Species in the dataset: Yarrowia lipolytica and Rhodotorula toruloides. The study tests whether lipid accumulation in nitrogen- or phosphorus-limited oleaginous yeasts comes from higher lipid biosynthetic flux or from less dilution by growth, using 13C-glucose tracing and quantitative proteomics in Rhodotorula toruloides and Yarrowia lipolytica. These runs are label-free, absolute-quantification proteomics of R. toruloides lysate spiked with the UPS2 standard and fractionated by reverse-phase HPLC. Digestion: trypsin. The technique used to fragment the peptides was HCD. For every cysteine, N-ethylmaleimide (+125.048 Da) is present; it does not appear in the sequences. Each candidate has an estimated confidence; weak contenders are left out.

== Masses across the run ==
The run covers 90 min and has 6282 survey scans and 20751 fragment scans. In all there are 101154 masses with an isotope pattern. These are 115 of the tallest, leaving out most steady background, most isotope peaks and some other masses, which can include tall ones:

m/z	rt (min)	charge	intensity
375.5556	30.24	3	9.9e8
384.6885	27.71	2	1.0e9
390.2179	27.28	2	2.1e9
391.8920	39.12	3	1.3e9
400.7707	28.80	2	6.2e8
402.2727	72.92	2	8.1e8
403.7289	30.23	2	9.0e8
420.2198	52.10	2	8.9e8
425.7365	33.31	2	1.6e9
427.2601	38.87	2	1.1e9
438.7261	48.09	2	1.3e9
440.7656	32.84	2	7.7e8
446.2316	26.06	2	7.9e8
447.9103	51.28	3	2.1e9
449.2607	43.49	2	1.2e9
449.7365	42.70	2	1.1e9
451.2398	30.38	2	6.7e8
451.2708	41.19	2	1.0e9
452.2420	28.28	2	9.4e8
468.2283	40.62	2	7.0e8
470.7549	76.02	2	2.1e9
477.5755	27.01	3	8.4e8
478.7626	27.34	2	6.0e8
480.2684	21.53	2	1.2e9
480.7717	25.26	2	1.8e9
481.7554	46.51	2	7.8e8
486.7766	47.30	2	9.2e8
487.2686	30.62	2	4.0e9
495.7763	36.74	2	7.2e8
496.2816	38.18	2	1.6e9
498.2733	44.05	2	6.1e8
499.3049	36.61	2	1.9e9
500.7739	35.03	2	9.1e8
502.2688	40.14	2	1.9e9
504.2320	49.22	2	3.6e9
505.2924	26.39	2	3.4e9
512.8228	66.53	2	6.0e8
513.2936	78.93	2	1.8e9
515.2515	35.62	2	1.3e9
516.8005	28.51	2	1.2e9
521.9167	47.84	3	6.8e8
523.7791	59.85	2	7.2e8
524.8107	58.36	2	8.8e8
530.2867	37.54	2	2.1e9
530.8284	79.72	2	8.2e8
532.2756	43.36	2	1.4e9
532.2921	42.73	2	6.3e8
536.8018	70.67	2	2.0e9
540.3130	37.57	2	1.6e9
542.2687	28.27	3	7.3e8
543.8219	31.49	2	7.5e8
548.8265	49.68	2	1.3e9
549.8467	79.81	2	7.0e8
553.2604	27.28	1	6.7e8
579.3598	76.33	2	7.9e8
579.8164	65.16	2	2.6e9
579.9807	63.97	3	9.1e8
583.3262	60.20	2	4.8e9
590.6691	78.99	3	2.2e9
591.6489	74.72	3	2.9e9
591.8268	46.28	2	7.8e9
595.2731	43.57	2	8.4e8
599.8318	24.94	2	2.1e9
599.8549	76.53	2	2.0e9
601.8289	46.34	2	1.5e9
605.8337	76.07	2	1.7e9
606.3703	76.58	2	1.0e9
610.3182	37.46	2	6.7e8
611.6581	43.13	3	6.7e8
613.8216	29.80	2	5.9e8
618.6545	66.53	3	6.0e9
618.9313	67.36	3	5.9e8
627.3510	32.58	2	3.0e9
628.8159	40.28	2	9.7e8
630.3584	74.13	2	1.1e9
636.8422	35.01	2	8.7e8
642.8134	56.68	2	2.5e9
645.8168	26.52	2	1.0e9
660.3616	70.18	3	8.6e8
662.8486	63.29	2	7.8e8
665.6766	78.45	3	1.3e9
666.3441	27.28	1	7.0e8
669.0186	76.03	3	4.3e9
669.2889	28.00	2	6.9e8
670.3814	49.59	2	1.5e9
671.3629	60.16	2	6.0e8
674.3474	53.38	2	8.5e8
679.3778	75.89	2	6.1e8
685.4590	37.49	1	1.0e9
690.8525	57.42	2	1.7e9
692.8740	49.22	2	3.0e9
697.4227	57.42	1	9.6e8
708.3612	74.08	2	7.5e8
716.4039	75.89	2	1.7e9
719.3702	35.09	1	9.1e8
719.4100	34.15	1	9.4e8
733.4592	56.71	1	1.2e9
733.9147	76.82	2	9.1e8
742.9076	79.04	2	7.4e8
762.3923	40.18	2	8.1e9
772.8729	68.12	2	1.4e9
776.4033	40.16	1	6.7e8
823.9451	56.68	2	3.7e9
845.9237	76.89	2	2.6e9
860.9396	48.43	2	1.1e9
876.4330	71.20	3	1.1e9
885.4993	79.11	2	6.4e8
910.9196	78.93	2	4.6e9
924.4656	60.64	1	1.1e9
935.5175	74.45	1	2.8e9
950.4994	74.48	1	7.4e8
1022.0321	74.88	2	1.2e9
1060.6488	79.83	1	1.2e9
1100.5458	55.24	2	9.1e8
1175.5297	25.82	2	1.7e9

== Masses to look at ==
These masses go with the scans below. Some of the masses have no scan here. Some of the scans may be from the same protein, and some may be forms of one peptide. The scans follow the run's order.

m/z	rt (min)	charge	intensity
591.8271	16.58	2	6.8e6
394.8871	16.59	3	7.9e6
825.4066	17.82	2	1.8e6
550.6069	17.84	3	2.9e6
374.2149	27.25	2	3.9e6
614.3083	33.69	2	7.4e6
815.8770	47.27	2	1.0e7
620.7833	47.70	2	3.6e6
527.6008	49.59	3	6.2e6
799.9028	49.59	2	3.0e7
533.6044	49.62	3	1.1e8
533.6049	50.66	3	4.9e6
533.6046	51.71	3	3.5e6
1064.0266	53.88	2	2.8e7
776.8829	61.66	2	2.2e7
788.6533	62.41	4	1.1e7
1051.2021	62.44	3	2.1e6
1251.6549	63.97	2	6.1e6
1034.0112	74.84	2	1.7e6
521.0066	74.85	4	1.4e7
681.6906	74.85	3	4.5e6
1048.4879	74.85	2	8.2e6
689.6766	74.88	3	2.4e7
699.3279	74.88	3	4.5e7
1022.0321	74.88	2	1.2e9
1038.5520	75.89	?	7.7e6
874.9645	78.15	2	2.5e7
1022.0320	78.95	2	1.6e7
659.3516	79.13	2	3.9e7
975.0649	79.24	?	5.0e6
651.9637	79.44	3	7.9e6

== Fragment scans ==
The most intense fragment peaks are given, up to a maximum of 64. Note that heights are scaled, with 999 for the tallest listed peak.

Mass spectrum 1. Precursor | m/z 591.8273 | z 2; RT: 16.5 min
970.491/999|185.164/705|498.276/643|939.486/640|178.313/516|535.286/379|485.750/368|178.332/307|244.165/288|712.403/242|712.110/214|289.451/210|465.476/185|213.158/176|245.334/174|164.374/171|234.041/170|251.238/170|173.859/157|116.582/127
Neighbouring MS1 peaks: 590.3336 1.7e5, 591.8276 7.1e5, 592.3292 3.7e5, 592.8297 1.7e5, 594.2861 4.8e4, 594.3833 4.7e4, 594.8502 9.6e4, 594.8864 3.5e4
Potential peptides:
1) LVEESRPQPK, probability 0.90
Peaks accounted for: 244.17 is y2+; 712.40 is y6+; 970.49 is y8+; 485.75 is y8++; 535.29 is y9++; 213.16 is b2+; 939.49 is b8+; 185.16 is a2+

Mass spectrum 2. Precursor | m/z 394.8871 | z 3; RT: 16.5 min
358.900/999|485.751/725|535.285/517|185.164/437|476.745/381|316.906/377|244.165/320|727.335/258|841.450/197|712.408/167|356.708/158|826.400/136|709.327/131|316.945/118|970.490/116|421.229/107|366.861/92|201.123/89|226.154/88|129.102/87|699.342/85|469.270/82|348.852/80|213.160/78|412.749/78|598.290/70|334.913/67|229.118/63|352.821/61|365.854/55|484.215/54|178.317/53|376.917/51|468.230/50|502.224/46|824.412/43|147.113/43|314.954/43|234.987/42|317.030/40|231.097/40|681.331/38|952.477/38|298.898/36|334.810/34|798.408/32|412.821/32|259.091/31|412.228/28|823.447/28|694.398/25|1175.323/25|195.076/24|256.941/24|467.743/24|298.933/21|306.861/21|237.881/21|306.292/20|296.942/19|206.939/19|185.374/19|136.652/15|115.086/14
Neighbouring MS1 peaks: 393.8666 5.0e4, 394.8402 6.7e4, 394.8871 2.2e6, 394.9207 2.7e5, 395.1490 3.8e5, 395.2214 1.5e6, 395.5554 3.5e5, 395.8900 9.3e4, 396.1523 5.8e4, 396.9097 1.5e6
Same neutral mass as scan 1, in a different charge state and at about the same time. Recurring here: scan 1's b2+, y2+, y6+, y8+, y8++ and y9++.
Potential peptides:
1) LVEESRPQPK, probability 0.99
Peaks accounted for: 147.11 is y1+; 244.17 is y2+; 712.41 is y6+; 356.71 is y6++; 841.45 is y7+; 421.23 is y7++; 970.49 is y8+; 485.75 is y8++; 535.29 is y9++; 213.16 is b2+; 129.10 is y1-H2O+; 226.15 is y2-H2O+; 694.40 is y6-H2O+; 823.45 is y7-H2O+; 412.23 is y7-H2O++; 952.48 is y8-H2O+; 476.75 is y8-H2O++; 185.16 is a2+; 201.12 is VE-CO internal; 229.12 is VE internal; 231.10 is EE-CO internal; 259.09 is EE internal; 502.22 is EESR internal

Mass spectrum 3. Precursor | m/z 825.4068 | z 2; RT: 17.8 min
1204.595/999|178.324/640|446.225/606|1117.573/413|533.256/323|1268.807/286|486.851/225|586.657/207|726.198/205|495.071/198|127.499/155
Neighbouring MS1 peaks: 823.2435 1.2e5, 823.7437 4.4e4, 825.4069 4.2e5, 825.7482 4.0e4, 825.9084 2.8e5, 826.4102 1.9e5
Potential peptides:
1) ARQNLSSSSSVSPSDK, probability 0.60
Peaks accounted for: 446.23 is y4+; 533.26 is y5+; 1117.57 is b11+; 1204.60 is b12+

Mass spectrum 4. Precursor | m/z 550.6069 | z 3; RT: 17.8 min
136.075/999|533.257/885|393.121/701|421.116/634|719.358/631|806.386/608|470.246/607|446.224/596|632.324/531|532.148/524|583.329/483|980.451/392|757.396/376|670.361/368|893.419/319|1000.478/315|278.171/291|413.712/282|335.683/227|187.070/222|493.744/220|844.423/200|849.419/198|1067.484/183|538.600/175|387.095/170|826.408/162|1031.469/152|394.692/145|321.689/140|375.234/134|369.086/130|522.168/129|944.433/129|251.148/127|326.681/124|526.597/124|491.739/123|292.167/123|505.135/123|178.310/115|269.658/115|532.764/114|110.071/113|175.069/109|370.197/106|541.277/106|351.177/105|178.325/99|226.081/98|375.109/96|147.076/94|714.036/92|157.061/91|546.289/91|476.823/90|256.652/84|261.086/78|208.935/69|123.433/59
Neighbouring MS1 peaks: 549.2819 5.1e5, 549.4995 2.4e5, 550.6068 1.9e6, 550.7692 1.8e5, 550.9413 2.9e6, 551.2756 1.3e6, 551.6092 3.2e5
Potential peptides:
1) ARQNLSSSSSVSPSDK, probability 0.99
Peaks accounted for: 446.22 is y4+; 533.26 is y5+; 632.32 is y6+; 719.36 is y7+; 806.39 is y8+; 893.42 is y9+; 980.45 is y10+; 1067.48 is y11+; 470.25 is b4+; 583.33 is b5+; 292.17 is b5++; 670.36 is b6+; 335.68 is b6++; 757.40 is b7+; 844.42 is b8+; 351.18 is y7-H2O++; 394.69 is y8-H2O++; 326.68 is b6-H2O++; 370.20 is b7-H2O++; 826.41 is b8-H2O+; 413.71 is b8-H2O++; 1000.48 is b10-H2O+; 147.08 is SS-CO internal; 157.06 is SS-H2O internal; 175.07 is SS internal

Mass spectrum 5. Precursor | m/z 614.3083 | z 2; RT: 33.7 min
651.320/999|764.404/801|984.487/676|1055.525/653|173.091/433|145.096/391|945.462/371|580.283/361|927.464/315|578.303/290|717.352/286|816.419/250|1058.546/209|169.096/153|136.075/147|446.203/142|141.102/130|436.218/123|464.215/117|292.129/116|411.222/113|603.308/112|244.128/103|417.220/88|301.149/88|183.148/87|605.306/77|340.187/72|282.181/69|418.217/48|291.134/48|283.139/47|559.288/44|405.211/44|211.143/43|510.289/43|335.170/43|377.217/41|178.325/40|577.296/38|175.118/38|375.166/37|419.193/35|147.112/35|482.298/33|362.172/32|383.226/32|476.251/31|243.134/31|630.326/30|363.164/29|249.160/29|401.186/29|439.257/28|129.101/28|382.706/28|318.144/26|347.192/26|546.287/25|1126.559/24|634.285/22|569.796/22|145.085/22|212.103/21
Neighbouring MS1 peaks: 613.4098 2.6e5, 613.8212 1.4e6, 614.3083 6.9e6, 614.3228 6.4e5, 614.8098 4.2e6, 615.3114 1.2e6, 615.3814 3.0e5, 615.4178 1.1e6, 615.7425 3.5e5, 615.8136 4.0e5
Potential peptides:
1) TAAGYIAYNQR, probability 0.99
Peaks accounted for: 175.12 is y1+; 417.22 is y3+; 580.28 is y4+; 651.32 is y5+; 764.40 is y6+; 382.71 is y6++; 927.46 is y7+; 984.49 is y8+; 1055.53 is y9+; 1126.56 is y10+; 173.09 is b2+; 244.13 is b3+; 301.15 is b4+; 464.22 is b5+; 577.30 is b6+; 283.14 is b4-H2O+; 446.20 is b5-H2O+; 559.29 is b6-H2O+; 630.33 is b7-H2O+; 145.10 is a2+; 436.22 is a5+; 605.31 is precursor-H2O++; 292.13 is AGY internal; 363.16 is AAGY internal; 405.21 is AGYI internal; 136.08 is Y immonium
Likely also present: APIEVNGGAAAEK (2+), giving 147.11 is y1+; 169.10 is b2+; 282.18 is b3+; 347.19 is y3+; 411.22 is b4+; 510.29 is b5+; 546.29 is y6+; 603.31 is y7+; 717.35 is y8+; 816.42 is y9+; 945.46 is y10+; 1058.55 is y11+

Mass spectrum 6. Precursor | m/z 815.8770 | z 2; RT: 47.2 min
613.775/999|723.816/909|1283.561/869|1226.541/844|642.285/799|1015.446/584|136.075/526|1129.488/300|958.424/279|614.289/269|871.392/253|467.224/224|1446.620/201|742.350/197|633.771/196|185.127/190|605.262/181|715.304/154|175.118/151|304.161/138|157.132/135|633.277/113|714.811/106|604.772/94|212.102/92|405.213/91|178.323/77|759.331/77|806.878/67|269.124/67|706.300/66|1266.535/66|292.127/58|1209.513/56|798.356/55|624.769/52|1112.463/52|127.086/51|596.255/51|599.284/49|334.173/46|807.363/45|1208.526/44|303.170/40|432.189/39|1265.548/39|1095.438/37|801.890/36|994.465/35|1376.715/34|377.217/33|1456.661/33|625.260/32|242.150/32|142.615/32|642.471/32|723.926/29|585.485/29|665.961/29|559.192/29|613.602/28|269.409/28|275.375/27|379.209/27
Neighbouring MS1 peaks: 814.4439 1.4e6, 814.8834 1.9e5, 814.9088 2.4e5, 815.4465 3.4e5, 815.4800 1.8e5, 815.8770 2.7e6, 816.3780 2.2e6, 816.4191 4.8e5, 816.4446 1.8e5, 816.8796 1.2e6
Potential peptides:
1) LAYGPNGSEQFYER, probability 0.99
Peaks accounted for: 175.12 is y1+; 304.16 is y2+; 467.22 is y3+; 614.29 is y4+; 742.35 is y5+; 871.39 is y6+; 958.42 is y7+; 1015.45 is y8+; 1129.49 is y9+; 1226.54 is y10+; 613.78 is y10++; 1283.56 is y11+; 642.29 is y11++; 1446.62 is y12+; 723.82 is y12++; 759.33 is y13++; 185.13 is b2+; 405.21 is b4+; 1112.46 is y9-NH3+; 1208.53 is y10-H2O+; 1209.51 is y10-NH3+; 604.77 is y10-H2O++; 605.26 is y10-NH3++; 1265.55 is y11-H2O+; 1266.54 is y11-NH3+; 633.28 is y11-H2O++; 633.77 is y11-NH3++; 714.81 is y12-H2O++; 715.30 is y12-NH3++; 599.28 is b6-NH3+; 157.13 is a2+; 377.22 is a4+; 806.88 is precursor-H2O++; 807.36 is precursor-NH3++; 212.10 is PN internal; 269.12 is GPN internal; 292.13 is AYG internal; 432.19 is YGPN internal; 136.08 is Y immonium

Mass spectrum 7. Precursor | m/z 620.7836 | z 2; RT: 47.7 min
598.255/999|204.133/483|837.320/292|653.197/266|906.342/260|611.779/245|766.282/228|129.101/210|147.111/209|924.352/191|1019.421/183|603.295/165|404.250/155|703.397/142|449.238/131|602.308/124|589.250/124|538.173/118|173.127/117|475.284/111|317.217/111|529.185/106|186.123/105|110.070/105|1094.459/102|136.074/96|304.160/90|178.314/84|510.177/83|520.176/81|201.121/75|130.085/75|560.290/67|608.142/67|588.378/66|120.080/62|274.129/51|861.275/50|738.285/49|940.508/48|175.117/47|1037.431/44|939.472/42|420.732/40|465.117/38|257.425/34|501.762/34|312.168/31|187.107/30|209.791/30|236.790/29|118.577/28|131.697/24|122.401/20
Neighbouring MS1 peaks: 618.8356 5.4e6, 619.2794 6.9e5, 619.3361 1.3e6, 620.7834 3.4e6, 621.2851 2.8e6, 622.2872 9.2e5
Potential peptides:
1) CDGHDLASLGK, probability 0.99
Peaks accounted for: 147.11 is y1+; 204.13 is y2+; 317.22 is y3+; 404.25 is y4+; 475.28 is y5+; 588.38 is y6+; 703.40 is y7+; 420.73 is y8++; 449.24 is y9++; 538.17 is b4+; 653.20 is b5+; 766.28 is b6+; 837.32 is b7+; 924.35 is b8+; 1037.43 is b9+; 1094.46 is b10+; 129.10 is y1-H2O+; 130.09 is y1-NH3+; 186.12 is y2-H2O+; 187.11 is y2-NH3+; 906.34 is b8-H2O+; 1019.42 is b9-H2O+; 510.18 is a4+; 738.29 is a6+; 611.78 is precursor-H2O++; 173.13 is SL-CO internal; 201.12 is SL internal; 110.07 is H immonium

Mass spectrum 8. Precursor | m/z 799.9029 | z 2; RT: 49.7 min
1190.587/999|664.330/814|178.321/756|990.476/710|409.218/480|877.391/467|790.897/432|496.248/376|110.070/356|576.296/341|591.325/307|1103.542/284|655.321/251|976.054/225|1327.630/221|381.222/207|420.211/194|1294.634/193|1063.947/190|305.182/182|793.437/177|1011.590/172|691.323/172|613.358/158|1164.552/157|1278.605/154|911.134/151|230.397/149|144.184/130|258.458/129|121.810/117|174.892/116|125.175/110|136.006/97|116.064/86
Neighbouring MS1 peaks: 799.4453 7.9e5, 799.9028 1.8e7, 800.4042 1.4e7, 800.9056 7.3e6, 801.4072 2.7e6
Potential peptides:
1) SALHSILADDGVDASK, probability 0.99
Peaks accounted for: 305.18 is y3+; 420.21 is y4+; 576.30 is y6+; 691.32 is y7+; 877.39 is y9+; 990.48 is y10+; 1103.54 is y11+; 1190.59 is y12+; 1327.63 is y13+; 664.33 is y13++; 409.22 is b4+; 496.25 is b5+; 1294.63 is b13+; 655.32 is y13-H2O++; 591.33 is b6-H2O+; 381.22 is a4+; 790.90 is precursor-H2O++; 110.07 is H immonium

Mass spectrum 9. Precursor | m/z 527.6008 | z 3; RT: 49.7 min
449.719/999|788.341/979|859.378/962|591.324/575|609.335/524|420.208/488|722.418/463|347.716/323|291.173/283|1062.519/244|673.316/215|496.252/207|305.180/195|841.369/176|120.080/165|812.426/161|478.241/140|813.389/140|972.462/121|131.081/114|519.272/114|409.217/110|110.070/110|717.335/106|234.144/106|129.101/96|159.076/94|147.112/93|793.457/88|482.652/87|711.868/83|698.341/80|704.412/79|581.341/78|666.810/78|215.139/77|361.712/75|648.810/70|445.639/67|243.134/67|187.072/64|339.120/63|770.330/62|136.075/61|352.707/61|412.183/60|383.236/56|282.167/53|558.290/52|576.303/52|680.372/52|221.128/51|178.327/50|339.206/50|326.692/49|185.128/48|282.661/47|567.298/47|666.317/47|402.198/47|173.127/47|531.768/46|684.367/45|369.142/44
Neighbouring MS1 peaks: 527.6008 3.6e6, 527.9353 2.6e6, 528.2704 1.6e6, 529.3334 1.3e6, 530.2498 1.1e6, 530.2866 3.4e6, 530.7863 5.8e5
Relative to scan 8, this peptide measures about 18.01 Da lighter. The peaks in common include that scan's b4+, b5+, y3+, y4+ and y6+. Shifted by that mass: scan 8's y7+ to 673.32, y9+ to 859.38, y10+ to 972.46.
Potential peptides:
1) SALHSILADD(-18.01)GVDASK, probability 0.80
2) SALHSILAD(-18.01)DGVDASK, probability 0.05
Localization is not certain.
Fragments explained for the leading candidate: 147.11 is y1+; 234.14 is y2+; 305.18 is y3+; 420.21 is y4+; 519.27 is y5+; 576.30 is y6+; 673.32 is y7+; 788.34 is y8+; 859.38 is y9+; 972.46 is y10+; 711.87 is y14++; 159.08 is b2+; 409.22 is b4+; 496.25 is b5+; 609.34 is b6+; 722.42 is b7+; 361.71 is b7++; 793.46 is b8+; 1062.52 is b11+; 531.77 is b11++; 129.10 is y1-H2O+; 402.20 is y4-H2O+; 558.29 is y6-H2O+; 770.33 is y8-H2O+; 841.37 is y9-H2O+; 478.24 is b5-H2O+; 591.32 is b6-H2O+; 704.41 is b7-H2O+; 352.71 is b7-H2O++; 131.08 is a2+; 581.34 is a6+; 185.13 is AL internal; 187.07 is AD internal; 369.14 is DD(-18.01)GV internal; 110.07 is H immonium

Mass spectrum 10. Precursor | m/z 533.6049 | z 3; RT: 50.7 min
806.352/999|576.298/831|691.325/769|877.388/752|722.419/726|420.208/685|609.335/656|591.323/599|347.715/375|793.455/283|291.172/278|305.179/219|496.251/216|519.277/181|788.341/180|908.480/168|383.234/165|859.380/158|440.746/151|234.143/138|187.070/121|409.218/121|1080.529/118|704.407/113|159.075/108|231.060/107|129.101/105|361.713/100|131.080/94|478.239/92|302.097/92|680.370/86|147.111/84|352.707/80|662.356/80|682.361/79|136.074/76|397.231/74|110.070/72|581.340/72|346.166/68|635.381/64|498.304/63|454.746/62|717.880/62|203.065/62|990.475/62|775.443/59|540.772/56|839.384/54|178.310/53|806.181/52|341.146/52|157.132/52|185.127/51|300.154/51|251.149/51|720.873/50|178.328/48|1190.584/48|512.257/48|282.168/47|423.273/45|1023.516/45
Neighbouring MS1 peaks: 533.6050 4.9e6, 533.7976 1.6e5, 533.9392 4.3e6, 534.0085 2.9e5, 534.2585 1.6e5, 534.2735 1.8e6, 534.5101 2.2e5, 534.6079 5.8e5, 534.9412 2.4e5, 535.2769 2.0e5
Same neutral mass as scan 8, at another charge. Recurring here: scan 8's b5+, y3+, y4+, y6+, y7+, y9+, y10+ and y12+.
Potential peptides:
1) SALHSILADDGVDASK, probability 0.99
Peaks accounted for: 147.11 is y1+; 234.14 is y2+; 305.18 is y3+; 420.21 is y4+; 519.28 is y5+; 576.30 is y6+; 691.33 is y7+; 346.17 is y7++; 806.35 is y8+; 877.39 is y9+; 990.48 is y10+; 1190.58 is y12+; 720.87 is y14++; 159.08 is b2+; 409.22 is b4+; 496.25 is b5+; 609.34 is b6+; 722.42 is b7+; 361.71 is b7++; 793.46 is b8+; 397.23 is b8++; 908.48 is b9+; 454.75 is b9++; 1023.52 is b10+; 512.26 is b10++; 1080.53 is b11+; 540.77 is b11++; 129.10 is y1-H2O+; 788.34 is y8-H2O+; 859.38 is y9-H2O+; 478.24 is b5-H2O+; 591.32 is b6-H2O+; 704.41 is b7-H2O+; 352.71 is b7-H2O++; 775.44 is b8-H2O+; 131.08 is a2+; 581.34 is a6+; 157.13 is AL-CO internal; 185.13 is AL internal; 187.07 is AD internal; 203.07 is DD-CO internal; 231.06 is DD internal; 251.15 is LH internal; 300.15 is LAD internal; 302.10 is ADD internal; 110.07 is H immonium

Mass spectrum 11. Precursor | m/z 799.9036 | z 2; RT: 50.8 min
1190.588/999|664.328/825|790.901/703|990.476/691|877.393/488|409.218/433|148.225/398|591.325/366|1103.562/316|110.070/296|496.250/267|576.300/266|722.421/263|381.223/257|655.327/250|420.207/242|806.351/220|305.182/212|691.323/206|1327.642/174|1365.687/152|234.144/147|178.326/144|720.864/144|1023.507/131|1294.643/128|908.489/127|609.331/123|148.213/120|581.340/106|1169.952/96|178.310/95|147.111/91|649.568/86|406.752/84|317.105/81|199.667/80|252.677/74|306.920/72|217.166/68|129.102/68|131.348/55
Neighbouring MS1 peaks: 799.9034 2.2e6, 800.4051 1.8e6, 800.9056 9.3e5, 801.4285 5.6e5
The same neutral mass as scan 10, in a different charge state and at about the same time. Shared peaks include scan 10's y4+, y6+, y7+, y8+, y9+, y10+, y12+ and y14++.
Potential peptides:
1) SALHSILADDGVDASK, probability 0.99
Peaks accounted for: 147.11 is y1+; 234.14 is y2+; 305.18 is y3+; 420.21 is y4+; 576.30 is y6+; 691.32 is y7+; 806.35 is y8+; 877.39 is y9+; 990.48 is y10+; 1103.56 is y11+; 1190.59 is y12+; 1327.64 is y13+; 664.33 is y13++; 720.86 is y14++; 409.22 is b4+; 496.25 is b5+; 609.33 is b6+; 722.42 is b7+; 908.49 is b9+; 1023.51 is b10+; 1294.64 is b13+; 1365.69 is b14+; 129.10 is y1-H2O+; 655.33 is y13-H2O++; 591.33 is b6-H2O+; 381.22 is a4+; 581.34 is a6+; 790.90 is precursor-H2O++; 110.07 is H immonium

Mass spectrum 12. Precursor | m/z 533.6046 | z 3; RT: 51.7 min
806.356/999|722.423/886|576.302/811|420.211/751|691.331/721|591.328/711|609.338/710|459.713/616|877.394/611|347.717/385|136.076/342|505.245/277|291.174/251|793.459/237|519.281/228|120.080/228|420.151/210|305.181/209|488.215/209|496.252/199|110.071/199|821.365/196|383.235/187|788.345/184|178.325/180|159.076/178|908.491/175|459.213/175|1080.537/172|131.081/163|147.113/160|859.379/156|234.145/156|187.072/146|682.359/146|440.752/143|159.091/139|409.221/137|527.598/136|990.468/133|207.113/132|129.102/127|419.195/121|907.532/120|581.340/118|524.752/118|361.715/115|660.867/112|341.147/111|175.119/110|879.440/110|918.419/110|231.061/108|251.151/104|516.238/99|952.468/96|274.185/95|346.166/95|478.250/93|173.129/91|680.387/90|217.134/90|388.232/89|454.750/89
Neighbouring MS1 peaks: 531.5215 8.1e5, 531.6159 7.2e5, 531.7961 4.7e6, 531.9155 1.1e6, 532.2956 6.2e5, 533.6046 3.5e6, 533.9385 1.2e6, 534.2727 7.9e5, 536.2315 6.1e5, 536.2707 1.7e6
Same neutral mass as scan 11, at another charge. Shared peaks include that scan's y2+, y3+, y4+, y6+, y7+, y8+, y9+ and y10+.
Potential peptides:
1) SALHSILADDGVDASK, probability 0.99
Peaks accounted for: 147.11 is y1+; 234.15 is y2+; 305.18 is y3+; 420.21 is y4+; 519.28 is y5+; 576.30 is y6+; 691.33 is y7+; 346.17 is y7++; 806.36 is y8+; 877.39 is y9+; 990.47 is y10+; 159.08 is b2+; 409.22 is b4+; 496.25 is b5+; 609.34 is b6+; 722.42 is b7+; 361.72 is b7++; 793.46 is b8+; 908.49 is b9+; 454.75 is b9++; 1080.54 is b11+; 129.10 is y1-H2O+; 788.35 is y8-H2O+; 859.38 is y9-H2O+; 478.25 is b5-H2O+; 591.33 is b6-H2O+; 388.23 is b8-H2O++; 131.08 is a2+; 581.34 is a6+; 527.60 is precursor-H2O+++; 187.07 is AD internal; 231.06 is DD internal; 251.15 is LH internal; 110.07 is H immonium

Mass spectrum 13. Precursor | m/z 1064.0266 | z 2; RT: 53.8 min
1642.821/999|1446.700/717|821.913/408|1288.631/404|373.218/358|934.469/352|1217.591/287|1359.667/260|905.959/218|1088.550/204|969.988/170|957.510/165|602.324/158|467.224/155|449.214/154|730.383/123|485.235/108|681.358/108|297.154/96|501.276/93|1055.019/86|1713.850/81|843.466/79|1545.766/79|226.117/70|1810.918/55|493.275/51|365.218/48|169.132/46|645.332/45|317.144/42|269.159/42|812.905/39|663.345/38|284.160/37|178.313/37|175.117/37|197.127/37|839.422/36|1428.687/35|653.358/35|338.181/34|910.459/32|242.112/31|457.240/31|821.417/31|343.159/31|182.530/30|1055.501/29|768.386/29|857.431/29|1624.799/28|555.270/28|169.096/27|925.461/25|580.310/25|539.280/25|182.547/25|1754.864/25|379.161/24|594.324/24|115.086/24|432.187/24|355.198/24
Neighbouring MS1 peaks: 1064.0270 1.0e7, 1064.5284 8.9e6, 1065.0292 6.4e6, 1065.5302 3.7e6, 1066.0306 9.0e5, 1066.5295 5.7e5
Potential peptides:
1) STAGPAPVSAAEMNLQTQPTR, probability 0.99
Peaks accounted for: 175.12 is y1+; 373.22 is y3+; 501.28 is y4+; 602.32 is y5+; 730.38 is y6+; 843.47 is y7+; 957.51 is y8+; 1088.55 is y9+; 1217.59 is y10+; 1288.63 is y11+; 1359.67 is y12+; 1446.70 is y13+; 1545.77 is y14+; 1642.82 is y15+; 821.91 is y15++; 1713.85 is y16+; 857.43 is y16++; 1810.92 is y17+; 905.96 is y17++; 934.47 is y18++; 969.99 is y19++; 317.14 is b4+; 485.24 is b6+; 681.36 is b8+; 768.39 is b9+; 839.42 is b10+; 910.46 is b11+; 1428.69 is y13-H2O+; 1624.80 is y15-H2O+; 812.91 is y15-H2O++; 925.46 is y18-H2O++; 242.11 is b3-H2O+; 467.22 is b6-H2O+; 663.35 is b8-H2O+; 821.42 is b10-H2O+; 457.24 is a6+; 653.36 is a8+; 1055.02 is precursor-H2O++; 169.10 is PA internal; 169.13 is PV-CO internal; 197.13 is PV internal; 226.12 is QP internal; 284.16 is PVS internal; 297.15 is AGPA internal; 355.20 is APVS internal; 365.22 is PAPV internal

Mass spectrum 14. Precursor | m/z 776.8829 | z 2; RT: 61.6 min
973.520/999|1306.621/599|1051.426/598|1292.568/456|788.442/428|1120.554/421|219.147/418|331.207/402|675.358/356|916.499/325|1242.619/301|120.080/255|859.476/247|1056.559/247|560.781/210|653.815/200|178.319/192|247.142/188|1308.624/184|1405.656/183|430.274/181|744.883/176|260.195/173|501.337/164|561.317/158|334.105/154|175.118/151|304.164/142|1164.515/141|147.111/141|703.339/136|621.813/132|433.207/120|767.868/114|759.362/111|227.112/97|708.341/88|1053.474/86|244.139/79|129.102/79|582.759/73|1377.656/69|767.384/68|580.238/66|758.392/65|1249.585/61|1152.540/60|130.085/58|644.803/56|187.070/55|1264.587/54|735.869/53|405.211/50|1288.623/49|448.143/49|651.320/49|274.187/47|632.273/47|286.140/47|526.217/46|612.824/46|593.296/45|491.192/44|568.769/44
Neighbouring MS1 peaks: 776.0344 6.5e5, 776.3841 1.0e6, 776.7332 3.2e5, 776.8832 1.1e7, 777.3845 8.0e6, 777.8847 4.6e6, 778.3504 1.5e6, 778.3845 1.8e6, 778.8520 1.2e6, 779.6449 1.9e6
Potential peptides:
1) FVGEM(+15.99)GGALNMVGVR, probability 0.99
Peaks accounted for: 175.12 is y1+; 274.19 is y2+; 331.21 is y3+; 430.27 is y4+; 561.32 is y5+; 675.36 is y6+; 788.44 is y7+; 859.48 is y8+; 916.50 is y9+; 973.52 is y10+; 1120.55 is y11+; 560.78 is y11++; 1249.59 is y12+; 1306.62 is y13+; 653.82 is y13++; 703.34 is y14++; 247.14 is b2+; 304.16 is b3+; 433.21 is b4+; 580.24 is b5+; 1056.56 is y11-CH4SO+; 1242.62 is y13-CH4SO+; 1288.62 is y13-H2O+; 621.81 is y13-CH4SO++; 644.80 is y13-H2O++; 219.15 is a2+; 405.21 is a4+; 744.88 is precursor-CH4SO++; 767.87 is precursor-H2O++; 187.07 is GE internal; 286.14 is VGE internal; 334.11 is GEM(+15.99) internal; 120.08 is F immonium

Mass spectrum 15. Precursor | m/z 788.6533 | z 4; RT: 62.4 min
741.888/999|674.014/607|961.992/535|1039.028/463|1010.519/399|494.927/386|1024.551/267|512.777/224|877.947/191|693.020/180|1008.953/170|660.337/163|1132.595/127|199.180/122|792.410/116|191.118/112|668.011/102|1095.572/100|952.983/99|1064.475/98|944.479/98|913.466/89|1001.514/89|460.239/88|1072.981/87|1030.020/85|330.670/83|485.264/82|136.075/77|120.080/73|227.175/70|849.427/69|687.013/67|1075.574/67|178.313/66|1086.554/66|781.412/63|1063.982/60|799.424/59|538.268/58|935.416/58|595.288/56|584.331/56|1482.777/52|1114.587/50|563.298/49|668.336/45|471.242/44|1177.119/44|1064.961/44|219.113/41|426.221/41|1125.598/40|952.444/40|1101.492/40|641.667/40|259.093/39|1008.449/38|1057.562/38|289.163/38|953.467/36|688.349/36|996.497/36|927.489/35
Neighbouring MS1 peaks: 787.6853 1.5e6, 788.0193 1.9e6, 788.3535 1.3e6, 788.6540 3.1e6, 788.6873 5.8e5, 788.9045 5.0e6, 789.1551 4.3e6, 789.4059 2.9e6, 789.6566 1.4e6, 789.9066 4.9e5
Potential peptides:
1) LIEEVGGTYLGPPAGNTPPYTPGPLPHHGGR, probability 0.99
Peaks accounted for: 289.16 is y3+; 426.22 is y4+; 660.34 is y6+; 330.67 is y6++; 927.49 is y9+; 1024.55 is y10+; 512.78 is y10++; 1125.60 is y11+; 563.30 is y11++; 1482.78 is y14+; 741.89 is y14++; 494.93 is y14+++; 792.41 is y15++; 849.43 is y16++; 877.95 is y17++; 913.47 is y18++; 961.99 is y19++; 641.67 is y19+++; 1010.52 is y20++; 674.01 is y20+++; 1039.03 is y21++; 693.02 is y21+++; 1095.57 is y22++; 1177.12 is y23++; 227.18 is b2+; 485.26 is b4+; 584.33 is b5+; 799.42 is b8+; 1075.57 is b10+; 1132.60 is b11+; 952.98 is y19-H2O++; 953.47 is y19-NH3++; 1001.51 is y20-H2O++; 1030.02 is y21-H2O++; 1086.55 is y22-H2O++; 781.41 is b8-H2O+; 944.48 is b9-H2O+; 1057.56 is b10-H2O+; 1114.59 is b11-H2O+; 199.18 is a2+; 259.09 is EE internal; 538.27 is PPAGNT internal; 136.08 is Y immonium

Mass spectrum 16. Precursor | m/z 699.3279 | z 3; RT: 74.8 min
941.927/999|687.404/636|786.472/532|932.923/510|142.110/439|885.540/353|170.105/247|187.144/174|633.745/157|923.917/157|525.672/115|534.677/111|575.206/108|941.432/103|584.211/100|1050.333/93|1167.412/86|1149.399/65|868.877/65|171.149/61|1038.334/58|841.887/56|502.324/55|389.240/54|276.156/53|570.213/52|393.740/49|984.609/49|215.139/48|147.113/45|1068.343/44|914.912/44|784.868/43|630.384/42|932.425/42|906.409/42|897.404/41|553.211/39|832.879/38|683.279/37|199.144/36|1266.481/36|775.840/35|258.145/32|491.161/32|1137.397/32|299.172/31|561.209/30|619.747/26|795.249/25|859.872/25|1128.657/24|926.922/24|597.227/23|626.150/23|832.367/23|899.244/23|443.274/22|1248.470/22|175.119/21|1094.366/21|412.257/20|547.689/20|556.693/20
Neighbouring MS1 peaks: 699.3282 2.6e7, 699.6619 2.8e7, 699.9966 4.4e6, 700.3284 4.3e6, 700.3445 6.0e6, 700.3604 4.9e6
Potential peptides:
1) TIAENAGEEGSVVVGQLLEK with an iron(III) ion in place of three protons (+52.911 Da); the site is not settled, probability 0.90
Peaks accounted for: 147.11 is y1+; 276.16 is y2+; 389.24 is y3+; 502.32 is y4+; 630.38 is y5+; 687.40 is y6+; 786.47 is y7+; 393.74 is y7++; 885.54 is y8+; 443.27 is y8++; 984.61 is y9+; 1128.66 is y11+; 941.43 is y18++; 215.14 is b2+; 258.15 is y2-H2O+; 832.88 is y16-NH3++; 932.43 is y18-H2O++; 1094.37 is b11-H2O+; 187.14 is a2+; 171.15 is VV-CO internal; 199.14 is VV internal; 299.17 is GQL internal; 412.26 is GQLL internal

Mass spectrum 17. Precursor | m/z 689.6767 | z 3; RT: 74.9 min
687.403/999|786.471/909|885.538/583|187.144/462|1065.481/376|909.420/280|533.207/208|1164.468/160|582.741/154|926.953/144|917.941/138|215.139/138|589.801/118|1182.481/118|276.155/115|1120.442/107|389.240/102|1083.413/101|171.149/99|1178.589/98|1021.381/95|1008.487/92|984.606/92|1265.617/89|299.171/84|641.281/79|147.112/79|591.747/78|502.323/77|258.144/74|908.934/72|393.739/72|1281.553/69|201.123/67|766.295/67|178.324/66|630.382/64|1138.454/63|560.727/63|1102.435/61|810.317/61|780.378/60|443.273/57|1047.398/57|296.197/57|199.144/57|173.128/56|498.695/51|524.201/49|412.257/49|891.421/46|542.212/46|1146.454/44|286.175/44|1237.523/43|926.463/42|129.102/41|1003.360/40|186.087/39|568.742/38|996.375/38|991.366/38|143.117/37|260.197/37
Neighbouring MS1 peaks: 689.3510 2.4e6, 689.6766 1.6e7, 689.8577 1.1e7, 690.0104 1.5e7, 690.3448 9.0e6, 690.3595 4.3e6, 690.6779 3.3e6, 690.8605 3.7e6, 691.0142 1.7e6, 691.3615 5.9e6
Compared with scan 16, the neutral mass is about 28.95 Da lighter. Recurring here: that scan's y4+, y5+, y6+, y7+, y7++, y8+, y8++ and y9+. Shifted by that mass, divided by the ion's charge: scan 16's y18++ to 926.95.
Potential peptides:
1) TIAENAGEEGSVVVGQLLEK, carrying an aluminium ion in place of three protons (+23.958 Da) at an undetermined site, probability 0.90
Peaks accounted for: 147.11 is y1+; 276.16 is y2+; 389.24 is y3+; 502.32 is y4+; 630.38 is y5+; 687.40 is y6+; 786.47 is y7+; 393.74 is y7++; 885.54 is y8+; 443.27 is y8++; 984.61 is y9+; 891.42 is y17++; 926.95 is y18++; 215.14 is b2+; 286.18 is b3+; 810.32 is b8+; 996.38 is b10+; 1083.41 is b11+; 1182.48 is b12+; 1281.55 is b13+; 129.10 is y1-H2O+; 258.14 is y2-H2O+; 917.94 is y18-H2O++; 1164.47 is b12-H2O+; 187.14 is a2+; 171.15 is VV-CO internal; 186.09 is NA internal; 199.14 is VV internal; 299.17 is GQL internal; 412.26 is GQLL internal

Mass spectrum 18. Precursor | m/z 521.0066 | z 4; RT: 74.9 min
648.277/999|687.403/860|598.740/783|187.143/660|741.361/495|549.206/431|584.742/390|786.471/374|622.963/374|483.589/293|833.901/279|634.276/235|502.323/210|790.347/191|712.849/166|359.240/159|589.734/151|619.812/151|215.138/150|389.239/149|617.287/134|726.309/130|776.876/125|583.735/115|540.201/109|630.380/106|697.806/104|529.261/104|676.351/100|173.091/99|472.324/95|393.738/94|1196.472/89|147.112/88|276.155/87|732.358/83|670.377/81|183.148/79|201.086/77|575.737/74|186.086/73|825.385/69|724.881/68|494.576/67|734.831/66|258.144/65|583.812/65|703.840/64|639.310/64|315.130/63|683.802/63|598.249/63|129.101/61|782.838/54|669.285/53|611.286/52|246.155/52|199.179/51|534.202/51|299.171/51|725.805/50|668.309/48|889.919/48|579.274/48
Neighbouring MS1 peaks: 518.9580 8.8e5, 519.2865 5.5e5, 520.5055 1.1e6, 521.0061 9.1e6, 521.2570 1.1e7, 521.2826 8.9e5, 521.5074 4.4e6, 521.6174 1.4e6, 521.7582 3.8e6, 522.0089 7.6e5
Against scan 17, the neutral mass is about 13.99 Da heavier. The peaks in common include that scan's y1+, y2+, y3+, y4+, y5+, y6+, y7+ and y7++. Shifted by that mass: scan 17's b12+ to 1196.47.
Potential peptides:
1) TIAENAGEEGSVVVGQLLEK + a calcium ion in place of two protons (+37.947 Da) (site open), probability 0.90
Peaks accounted for: 147.11 is y1+; 276.16 is y2+; 389.24 is y3+; 502.32 is y4+; 630.38 is y5+; 687.40 is y6+; 786.47 is y7+; 393.74 is y7++; 712.85 is y13++; 741.36 is y14++; 776.88 is y15++; 833.90 is y16++; 215.14 is b2+; 529.26 is b5+; 1196.47 is b12+; 129.10 is y1-H2O+; 258.14 is y2-H2O+; 670.38 is y6-NH3+; 703.84 is y13-H2O++; 732.36 is y14-H2O++; 825.39 is y16-NH3++; 639.31 is b7-H2O+; 187.14 is a2+; 173.09 is AE-CO internal; 186.09 is NA internal; 201.09 is AE internal; 299.17 is GQL internal; 315.13 is AEN internal

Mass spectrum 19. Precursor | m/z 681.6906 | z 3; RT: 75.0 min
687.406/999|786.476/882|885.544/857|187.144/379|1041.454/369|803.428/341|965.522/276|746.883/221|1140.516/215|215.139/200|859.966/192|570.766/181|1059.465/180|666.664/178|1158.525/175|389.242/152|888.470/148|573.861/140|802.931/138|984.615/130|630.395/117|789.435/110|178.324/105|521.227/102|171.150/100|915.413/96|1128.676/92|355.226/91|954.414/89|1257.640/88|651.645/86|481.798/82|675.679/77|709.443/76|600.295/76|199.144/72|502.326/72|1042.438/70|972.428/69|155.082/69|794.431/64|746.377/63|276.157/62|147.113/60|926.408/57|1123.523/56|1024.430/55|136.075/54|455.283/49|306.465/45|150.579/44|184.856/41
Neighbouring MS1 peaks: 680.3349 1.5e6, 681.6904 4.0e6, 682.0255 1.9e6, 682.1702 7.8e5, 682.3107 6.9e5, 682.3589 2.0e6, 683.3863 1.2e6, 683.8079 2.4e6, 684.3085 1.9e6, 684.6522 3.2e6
Against scan 17, this peptide measures about 23.96 Da lighter. The peaks in common include scan 17's y1+, y2+, y3+, y4+, y6+, y7+, y8+ and y9+. Shifted by that mass: scan 17's b10+ to 972.43, b11+ to 1059.47, b12+ to 1158.53.
Potential peptides:
1) TIAENAGEEGSVVVGQLLEK, probability 0.99
Peaks accounted for: 147.11 is y1+; 276.16 is y2+; 389.24 is y3+; 502.33 is y4+; 687.41 is y6+; 786.48 is y7+; 885.54 is y8+; 984.62 is y9+; 1128.68 is y11+; 215.14 is b2+; 600.30 is b6+; 915.41 is b9+; 972.43 is b10+; 1059.47 is b11+; 1158.53 is b12+; 954.41 is b10-H2O+; 1041.45 is b11-H2O+; 1042.44 is b11-NH3+; 1140.52 is b12-H2O+; 187.14 is a2+; 171.15 is VV-CO internal; 199.14 is VV internal

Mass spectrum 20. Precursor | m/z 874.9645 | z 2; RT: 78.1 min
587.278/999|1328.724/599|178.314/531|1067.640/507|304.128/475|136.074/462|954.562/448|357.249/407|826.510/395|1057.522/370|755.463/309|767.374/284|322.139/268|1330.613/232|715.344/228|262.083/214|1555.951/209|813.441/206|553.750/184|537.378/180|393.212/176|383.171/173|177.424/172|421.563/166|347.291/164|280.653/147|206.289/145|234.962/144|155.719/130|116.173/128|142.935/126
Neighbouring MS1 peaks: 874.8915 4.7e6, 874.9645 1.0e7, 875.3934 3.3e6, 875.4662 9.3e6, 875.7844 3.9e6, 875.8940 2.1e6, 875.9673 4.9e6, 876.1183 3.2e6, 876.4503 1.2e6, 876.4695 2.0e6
Potential peptides:
1) GTYVNM(+15.99)IQAGILDPLK, probability 0.90
Peaks accounted for: 357.25 is y3+; 755.46 is y7+; 826.51 is y8+; 954.56 is y9+; 1067.64 is y10+; 1328.72 is y12+; 322.14 is b3+; 304.13 is b3-H2O+; 262.08 is NM(+15.99) internal; 136.07 is Y immonium

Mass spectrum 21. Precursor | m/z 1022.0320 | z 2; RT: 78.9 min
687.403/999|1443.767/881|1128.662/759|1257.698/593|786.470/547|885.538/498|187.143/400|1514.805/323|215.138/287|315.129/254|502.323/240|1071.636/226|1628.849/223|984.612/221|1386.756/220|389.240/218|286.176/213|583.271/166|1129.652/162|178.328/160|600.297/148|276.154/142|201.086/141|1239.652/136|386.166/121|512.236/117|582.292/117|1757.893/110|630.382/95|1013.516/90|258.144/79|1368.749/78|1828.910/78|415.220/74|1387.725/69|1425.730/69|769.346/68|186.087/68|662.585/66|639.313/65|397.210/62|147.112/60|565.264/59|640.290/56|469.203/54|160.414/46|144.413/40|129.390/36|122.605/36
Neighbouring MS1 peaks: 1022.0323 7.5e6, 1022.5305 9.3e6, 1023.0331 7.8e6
The same neutral mass as scan 19, in a different charge state, but 4 min later. Shared peaks include that scan's y2+, y3+, y4+, y6+, y7+, y8+, y9+ and y11+.
Potential peptides:
1) TIAENAGEEGSVVVGQLLEK, probability 0.99
Peaks accounted for: 147.11 is y1+; 276.15 is y2+; 389.24 is y3+; 502.32 is y4+; 630.38 is y5+; 687.40 is y6+; 786.47 is y7+; 885.54 is y8+; 984.61 is y9+; 1071.64 is y10+; 1128.66 is y11+; 1257.70 is y12+; 1386.76 is y13+; 1443.77 is y14+; 1514.81 is y15+; 1628.85 is y16+; 1757.89 is y17+; 1828.91 is y18+; 215.14 is b2+; 286.18 is b3+; 415.22 is b4+; 600.30 is b6+; 258.14 is y2-H2O+; 1368.75 is y13-H2O+; 397.21 is b4-H2O+; 512.24 is b5-NH3+; 582.29 is b6-H2O+; 583.27 is b6-NH3+; 639.31 is b7-H2O+; 640.29 is b7-NH3+; 769.35 is b8-NH3+; 187.14 is a2+; 1013.52 is precursor-NH3++; 186.09 is NA internal; 201.09 is AE internal; 315.13 is AEN internal; 386.17 is AENA internal

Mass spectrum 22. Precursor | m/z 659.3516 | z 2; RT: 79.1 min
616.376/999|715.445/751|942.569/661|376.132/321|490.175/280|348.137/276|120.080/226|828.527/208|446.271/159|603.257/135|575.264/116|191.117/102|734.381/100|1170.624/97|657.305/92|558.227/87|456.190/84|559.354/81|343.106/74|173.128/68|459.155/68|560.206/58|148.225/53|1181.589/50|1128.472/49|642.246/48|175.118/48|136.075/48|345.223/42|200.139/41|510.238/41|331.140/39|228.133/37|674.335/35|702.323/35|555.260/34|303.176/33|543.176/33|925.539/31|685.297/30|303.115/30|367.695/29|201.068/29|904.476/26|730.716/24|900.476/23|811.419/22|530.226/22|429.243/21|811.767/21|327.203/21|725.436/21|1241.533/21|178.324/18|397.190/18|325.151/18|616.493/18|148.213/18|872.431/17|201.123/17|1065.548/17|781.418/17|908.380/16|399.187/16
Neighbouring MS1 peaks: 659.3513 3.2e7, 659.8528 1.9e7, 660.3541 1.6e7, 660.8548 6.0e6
Potential peptides:
1) FCNLVGITGIR, probability 0.99
Peaks accounted for: 175.12 is y1+; 345.22 is y3+; 446.27 is y4+; 559.35 is y5+; 616.38 is y6+; 715.45 is y7+; 828.53 is y8+; 942.57 is y9+; 1170.62 is y10+; 376.13 is b2+; 490.18 is b3+; 603.26 is b4+; 702.32 is b5+; 872.43 is b7+; 429.24 is y4-NH3+; 925.54 is y9-NH3+; 685.30 is b5-NH3+; 348.14 is a2+; 575.26 is a4+; 674.34 is a5+; 200.14 is NL-CO internal; 228.13 is NL internal; 327.20 is NLV internal; 343.11 is CN internal; 456.19 is CNL internal; 555.26 is CNLV internal; 120.08 is F immonium

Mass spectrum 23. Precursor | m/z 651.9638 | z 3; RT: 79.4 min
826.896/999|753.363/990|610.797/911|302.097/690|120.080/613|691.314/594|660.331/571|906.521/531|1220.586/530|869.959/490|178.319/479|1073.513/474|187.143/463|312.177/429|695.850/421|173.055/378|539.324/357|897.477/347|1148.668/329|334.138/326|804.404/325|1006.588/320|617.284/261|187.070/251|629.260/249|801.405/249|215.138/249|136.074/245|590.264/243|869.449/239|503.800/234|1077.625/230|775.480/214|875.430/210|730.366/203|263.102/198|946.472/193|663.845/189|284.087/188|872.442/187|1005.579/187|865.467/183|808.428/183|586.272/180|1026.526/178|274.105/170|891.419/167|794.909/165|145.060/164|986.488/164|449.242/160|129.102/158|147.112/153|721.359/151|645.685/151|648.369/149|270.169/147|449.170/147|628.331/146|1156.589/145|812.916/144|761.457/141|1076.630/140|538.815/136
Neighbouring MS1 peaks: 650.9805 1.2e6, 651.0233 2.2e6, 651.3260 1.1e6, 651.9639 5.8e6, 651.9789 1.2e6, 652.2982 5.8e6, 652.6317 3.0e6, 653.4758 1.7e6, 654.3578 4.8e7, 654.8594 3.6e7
Potential peptides:
1) DGEFDAVFSNAALHWM(+15.99)K, probability 0.99
Peaks accounted for: 147.11 is y1+; 617.28 is y4+; 730.37 is y5+; 801.41 is y6+; 872.44 is y7+; 986.49 is y8+; 1073.51 is y9+; 1220.59 is y10+; 610.80 is y10++; 660.33 is y11++; 695.85 is y12++; 753.36 is y13++; 826.90 is y14++; 891.42 is y15++; 173.06 is b2+; 302.10 is b3+; 449.17 is b4+; 129.10 is y1-H2O+; 1156.59 is y10-CH4SO+; 628.33 is y11-CH4SO++; 663.85 is y12-CH4SO++; 721.36 is y13-CH4SO++; 284.09 is b3-H2O+; 145.06 is a2+; 274.11 is a3+; 187.07 is GE internal; 263.10 is FD internal; 334.14 is GEF internal; 120.08 is F immonium

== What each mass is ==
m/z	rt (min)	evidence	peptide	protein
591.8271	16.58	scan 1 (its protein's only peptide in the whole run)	LVEESRPQPK	tRNA nucleotidyltransferase (A0A2T0AHJ2) (rests on one peptide)
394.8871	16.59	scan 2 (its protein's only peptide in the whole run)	LVEESRPQPK	tRNA nucleotidyltransferase (A0A2T0AHJ2) (rests on one peptide)
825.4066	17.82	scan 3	ARQNLSSSSSVSPSDK (uncertain)	Cyclopropane-fatty-acyl-phospholipid synthase (A0A0K3CDA0), if the peptide is right
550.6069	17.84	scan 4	ARQNLSSSSSVSPSDK	Cyclopropane-fatty-acyl-phospholipid synthase (A0A0K3CDA0)
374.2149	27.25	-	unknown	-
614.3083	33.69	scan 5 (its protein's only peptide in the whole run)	TAAGYIAYNQR	Proteophosphoglycan ppg4 (A0A0K3CP05) (rests on one peptide)
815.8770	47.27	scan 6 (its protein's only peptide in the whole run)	LAYGPNGSEQFYER	BY PROTMAP: gi|342319129|gb|EGU11080.1| Aldo-keto reductase [Rhodotorula glutinis ATCC 204091] (A0A0K3CB18) (rests on one peptide)
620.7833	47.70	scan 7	CDGHDLASLGK	Cyclopropane-fatty-acyl-phospholipid synthase (A0A0K3CDA0)
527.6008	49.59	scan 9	SALHSILADD(-18.01)GVDASK (site uncertain)	Cyclopropane-fatty-acyl-phospholipid synthase (A0A0K3CDA0)
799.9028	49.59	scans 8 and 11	SALHSILADDGVDASK	Cyclopropane-fatty-acyl-phospholipid synthase (A0A0K3CDA0)
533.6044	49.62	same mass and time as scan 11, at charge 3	SALHSILADDGVDASK	Cyclopropane-fatty-acyl-phospholipid synthase (A0A0K3CDA0)
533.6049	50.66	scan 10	SALHSILADDGVDASK	Cyclopropane-fatty-acyl-phospholipid synthase (A0A0K3CDA0)
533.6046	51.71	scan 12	SALHSILADDGVDASK	Cyclopropane-fatty-acyl-phospholipid synthase (A0A0K3CDA0)
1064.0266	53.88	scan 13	STAGPAPVSAAEMNLQTQPTR	FGENESH: predicted gene_7.252 protein (A0A0K3CLC9)
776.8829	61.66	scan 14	FVGEM(+15.99)GGALNMVGVR	Cyclopropane-fatty-acyl-phospholipid synthase (A0A0K3CDA0)
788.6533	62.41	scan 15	LIEEVGGTYLGPPAGNTPPYTPGPLPHHGGR	FGENESH: predicted gene_7.252 protein (A0A0K3CLC9)
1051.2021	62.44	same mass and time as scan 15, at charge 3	LIEEVGGTYLGPPAGNTPPYTPGPLPHHGGR	FGENESH: predicted gene_7.252 protein (A0A0K3CLC9)
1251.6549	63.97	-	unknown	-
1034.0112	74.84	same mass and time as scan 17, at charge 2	TIAENAGEEGSVVVGQLLEK and an aluminium ion in place of three protons (+23.958 Da), position not fixed by the fragments	BY PROTMAP: gi|472586386|gb|EMS23914.1| protein of chaperonin Cpn60 family [Rhodosporidium toruloides NP11] gi|647397526|emb|CDR40603.1| RHTO0S05e05380g1_1 [Rhodosporidium toruloides] (A0A0K3CM67)
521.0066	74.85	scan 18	TIAENAGEEGSVVVGQLLEK + a calcium ion in place of two protons (+37.947 Da) (site open)	BY PROTMAP: gi|472586386|gb|EMS23914.1| protein of chaperonin Cpn60 family [Rhodosporidium toruloides NP11] gi|647397526|emb|CDR40603.1| RHTO0S05e05380g1_1 [Rhodosporidium toruloides] (A0A0K3CM67)
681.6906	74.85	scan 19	TIAENAGEEGSVVVGQLLEK	BY PROTMAP: gi|472586386|gb|EMS23914.1| protein of chaperonin Cpn60 family [Rhodosporidium toruloides NP11] gi|647397526|emb|CDR40603.1| RHTO0S05e05380g1_1 [Rhodosporidium toruloides] (A0A0K3CM67)
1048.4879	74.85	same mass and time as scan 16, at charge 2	TIAENAGEEGSVVVGQLLEK plus an iron(III) ion in place of three protons (+52.911 Da), site not determined	BY PROTMAP: gi|472586386|gb|EMS23914.1| protein of chaperonin Cpn60 family [Rhodosporidium toruloides NP11] gi|647397526|emb|CDR40603.1| RHTO0S05e05380g1_1 [Rhodosporidium toruloides] (A0A0K3CM67)
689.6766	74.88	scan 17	TIAENAGEEGSVVVGQLLEK and an aluminium ion in place of three protons (+23.958 Da), position not fixed by the fragments	BY PROTMAP: gi|472586386|gb|EMS23914.1| protein of chaperonin Cpn60 family [Rhodosporidium toruloides NP11] gi|647397526|emb|CDR40603.1| RHTO0S05e05380g1_1 [Rhodosporidium toruloides] (A0A0K3CM67)
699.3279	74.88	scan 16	TIAENAGEEGSVVVGQLLEK plus an iron(III) ion in place of three protons (+52.911 Da), site not determined	BY PROTMAP: gi|472586386|gb|EMS23914.1| protein of chaperonin Cpn60 family [Rhodosporidium toruloides NP11] gi|647397526|emb|CDR40603.1| RHTO0S05e05380g1_1 [Rhodosporidium toruloides] (A0A0K3CM67)
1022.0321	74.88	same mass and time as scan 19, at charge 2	TIAENAGEEGSVVVGQLLEK	BY PROTMAP: gi|472586386|gb|EMS23914.1| protein of chaperonin Cpn60 family [Rhodosporidium toruloides NP11] gi|647397526|emb|CDR40603.1| RHTO0S05e05380g1_1 [Rhodosporidium toruloides] (A0A0K3CM67)
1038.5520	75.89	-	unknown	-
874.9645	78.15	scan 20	GTYVNM(+15.99)IQAGILDPLK	BY PROTMAP: gi|472586386|gb|EMS23914.1| protein of chaperonin Cpn60 family [Rhodosporidium toruloides NP11] gi|647397526|emb|CDR40603.1| RHTO0S05e05380g1_1 [Rhodosporidium toruloides] (A0A0K3CM67)
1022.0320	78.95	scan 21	TIAENAGEEGSVVVGQLLEK	BY PROTMAP: gi|472586386|gb|EMS23914.1| protein of chaperonin Cpn60 family [Rhodosporidium toruloides NP11] gi|647397526|emb|CDR40603.1| RHTO0S05e05380g1_1 [Rhodosporidium toruloides] (A0A0K3CM67)
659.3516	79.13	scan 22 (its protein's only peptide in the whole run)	FCNLVGITGIR	MFS transporter (A0A0K3CEZ7) (rests on one peptide)
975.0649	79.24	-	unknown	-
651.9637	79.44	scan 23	DGEFDAVFSNAALHWM(+15.99)K	Cyclopropane-fatty-acyl-phospholipid synthase (A0A0K3CDA0)

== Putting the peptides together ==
- Scans 4, 7, 8, 9, 10, 11, 12, 14 and 23: 5 peptides of Cyclopropane-fatty-acyl-phospholipid synthase (FGENESH: predicted gene_4.199, A0A0K3CDA0). These scans cover residues 82-97, 105-132 and 152-182 of its 283 residues. Scan 3 may belong here too.
- Scans 13 and 15: 2 peptides of FGENESH: predicted gene_7.252 protein (FGENESH: predicted gene_7.252, A0A0K3CLC9). These scans cover residues 604-624 and 1160-1190 of its 1375 residues.
- Scans 16, 17, 18, 19, 20 and 21: 2 peptides of BY PROTMAP: gi|472586386|gb|EMS23914.1| protein of chaperonin Cpn60 family [Rhodosporidium toruloides NP11] gi|647397526|emb|CDR40603.1| RHTO0S05e05380g1_1 [Rhodosporidium toruloides] (FGENESH: predicted gene_12.79, A0A0K3CM67). These scans cover residues 478-497 and 511-526 of its 575 residues.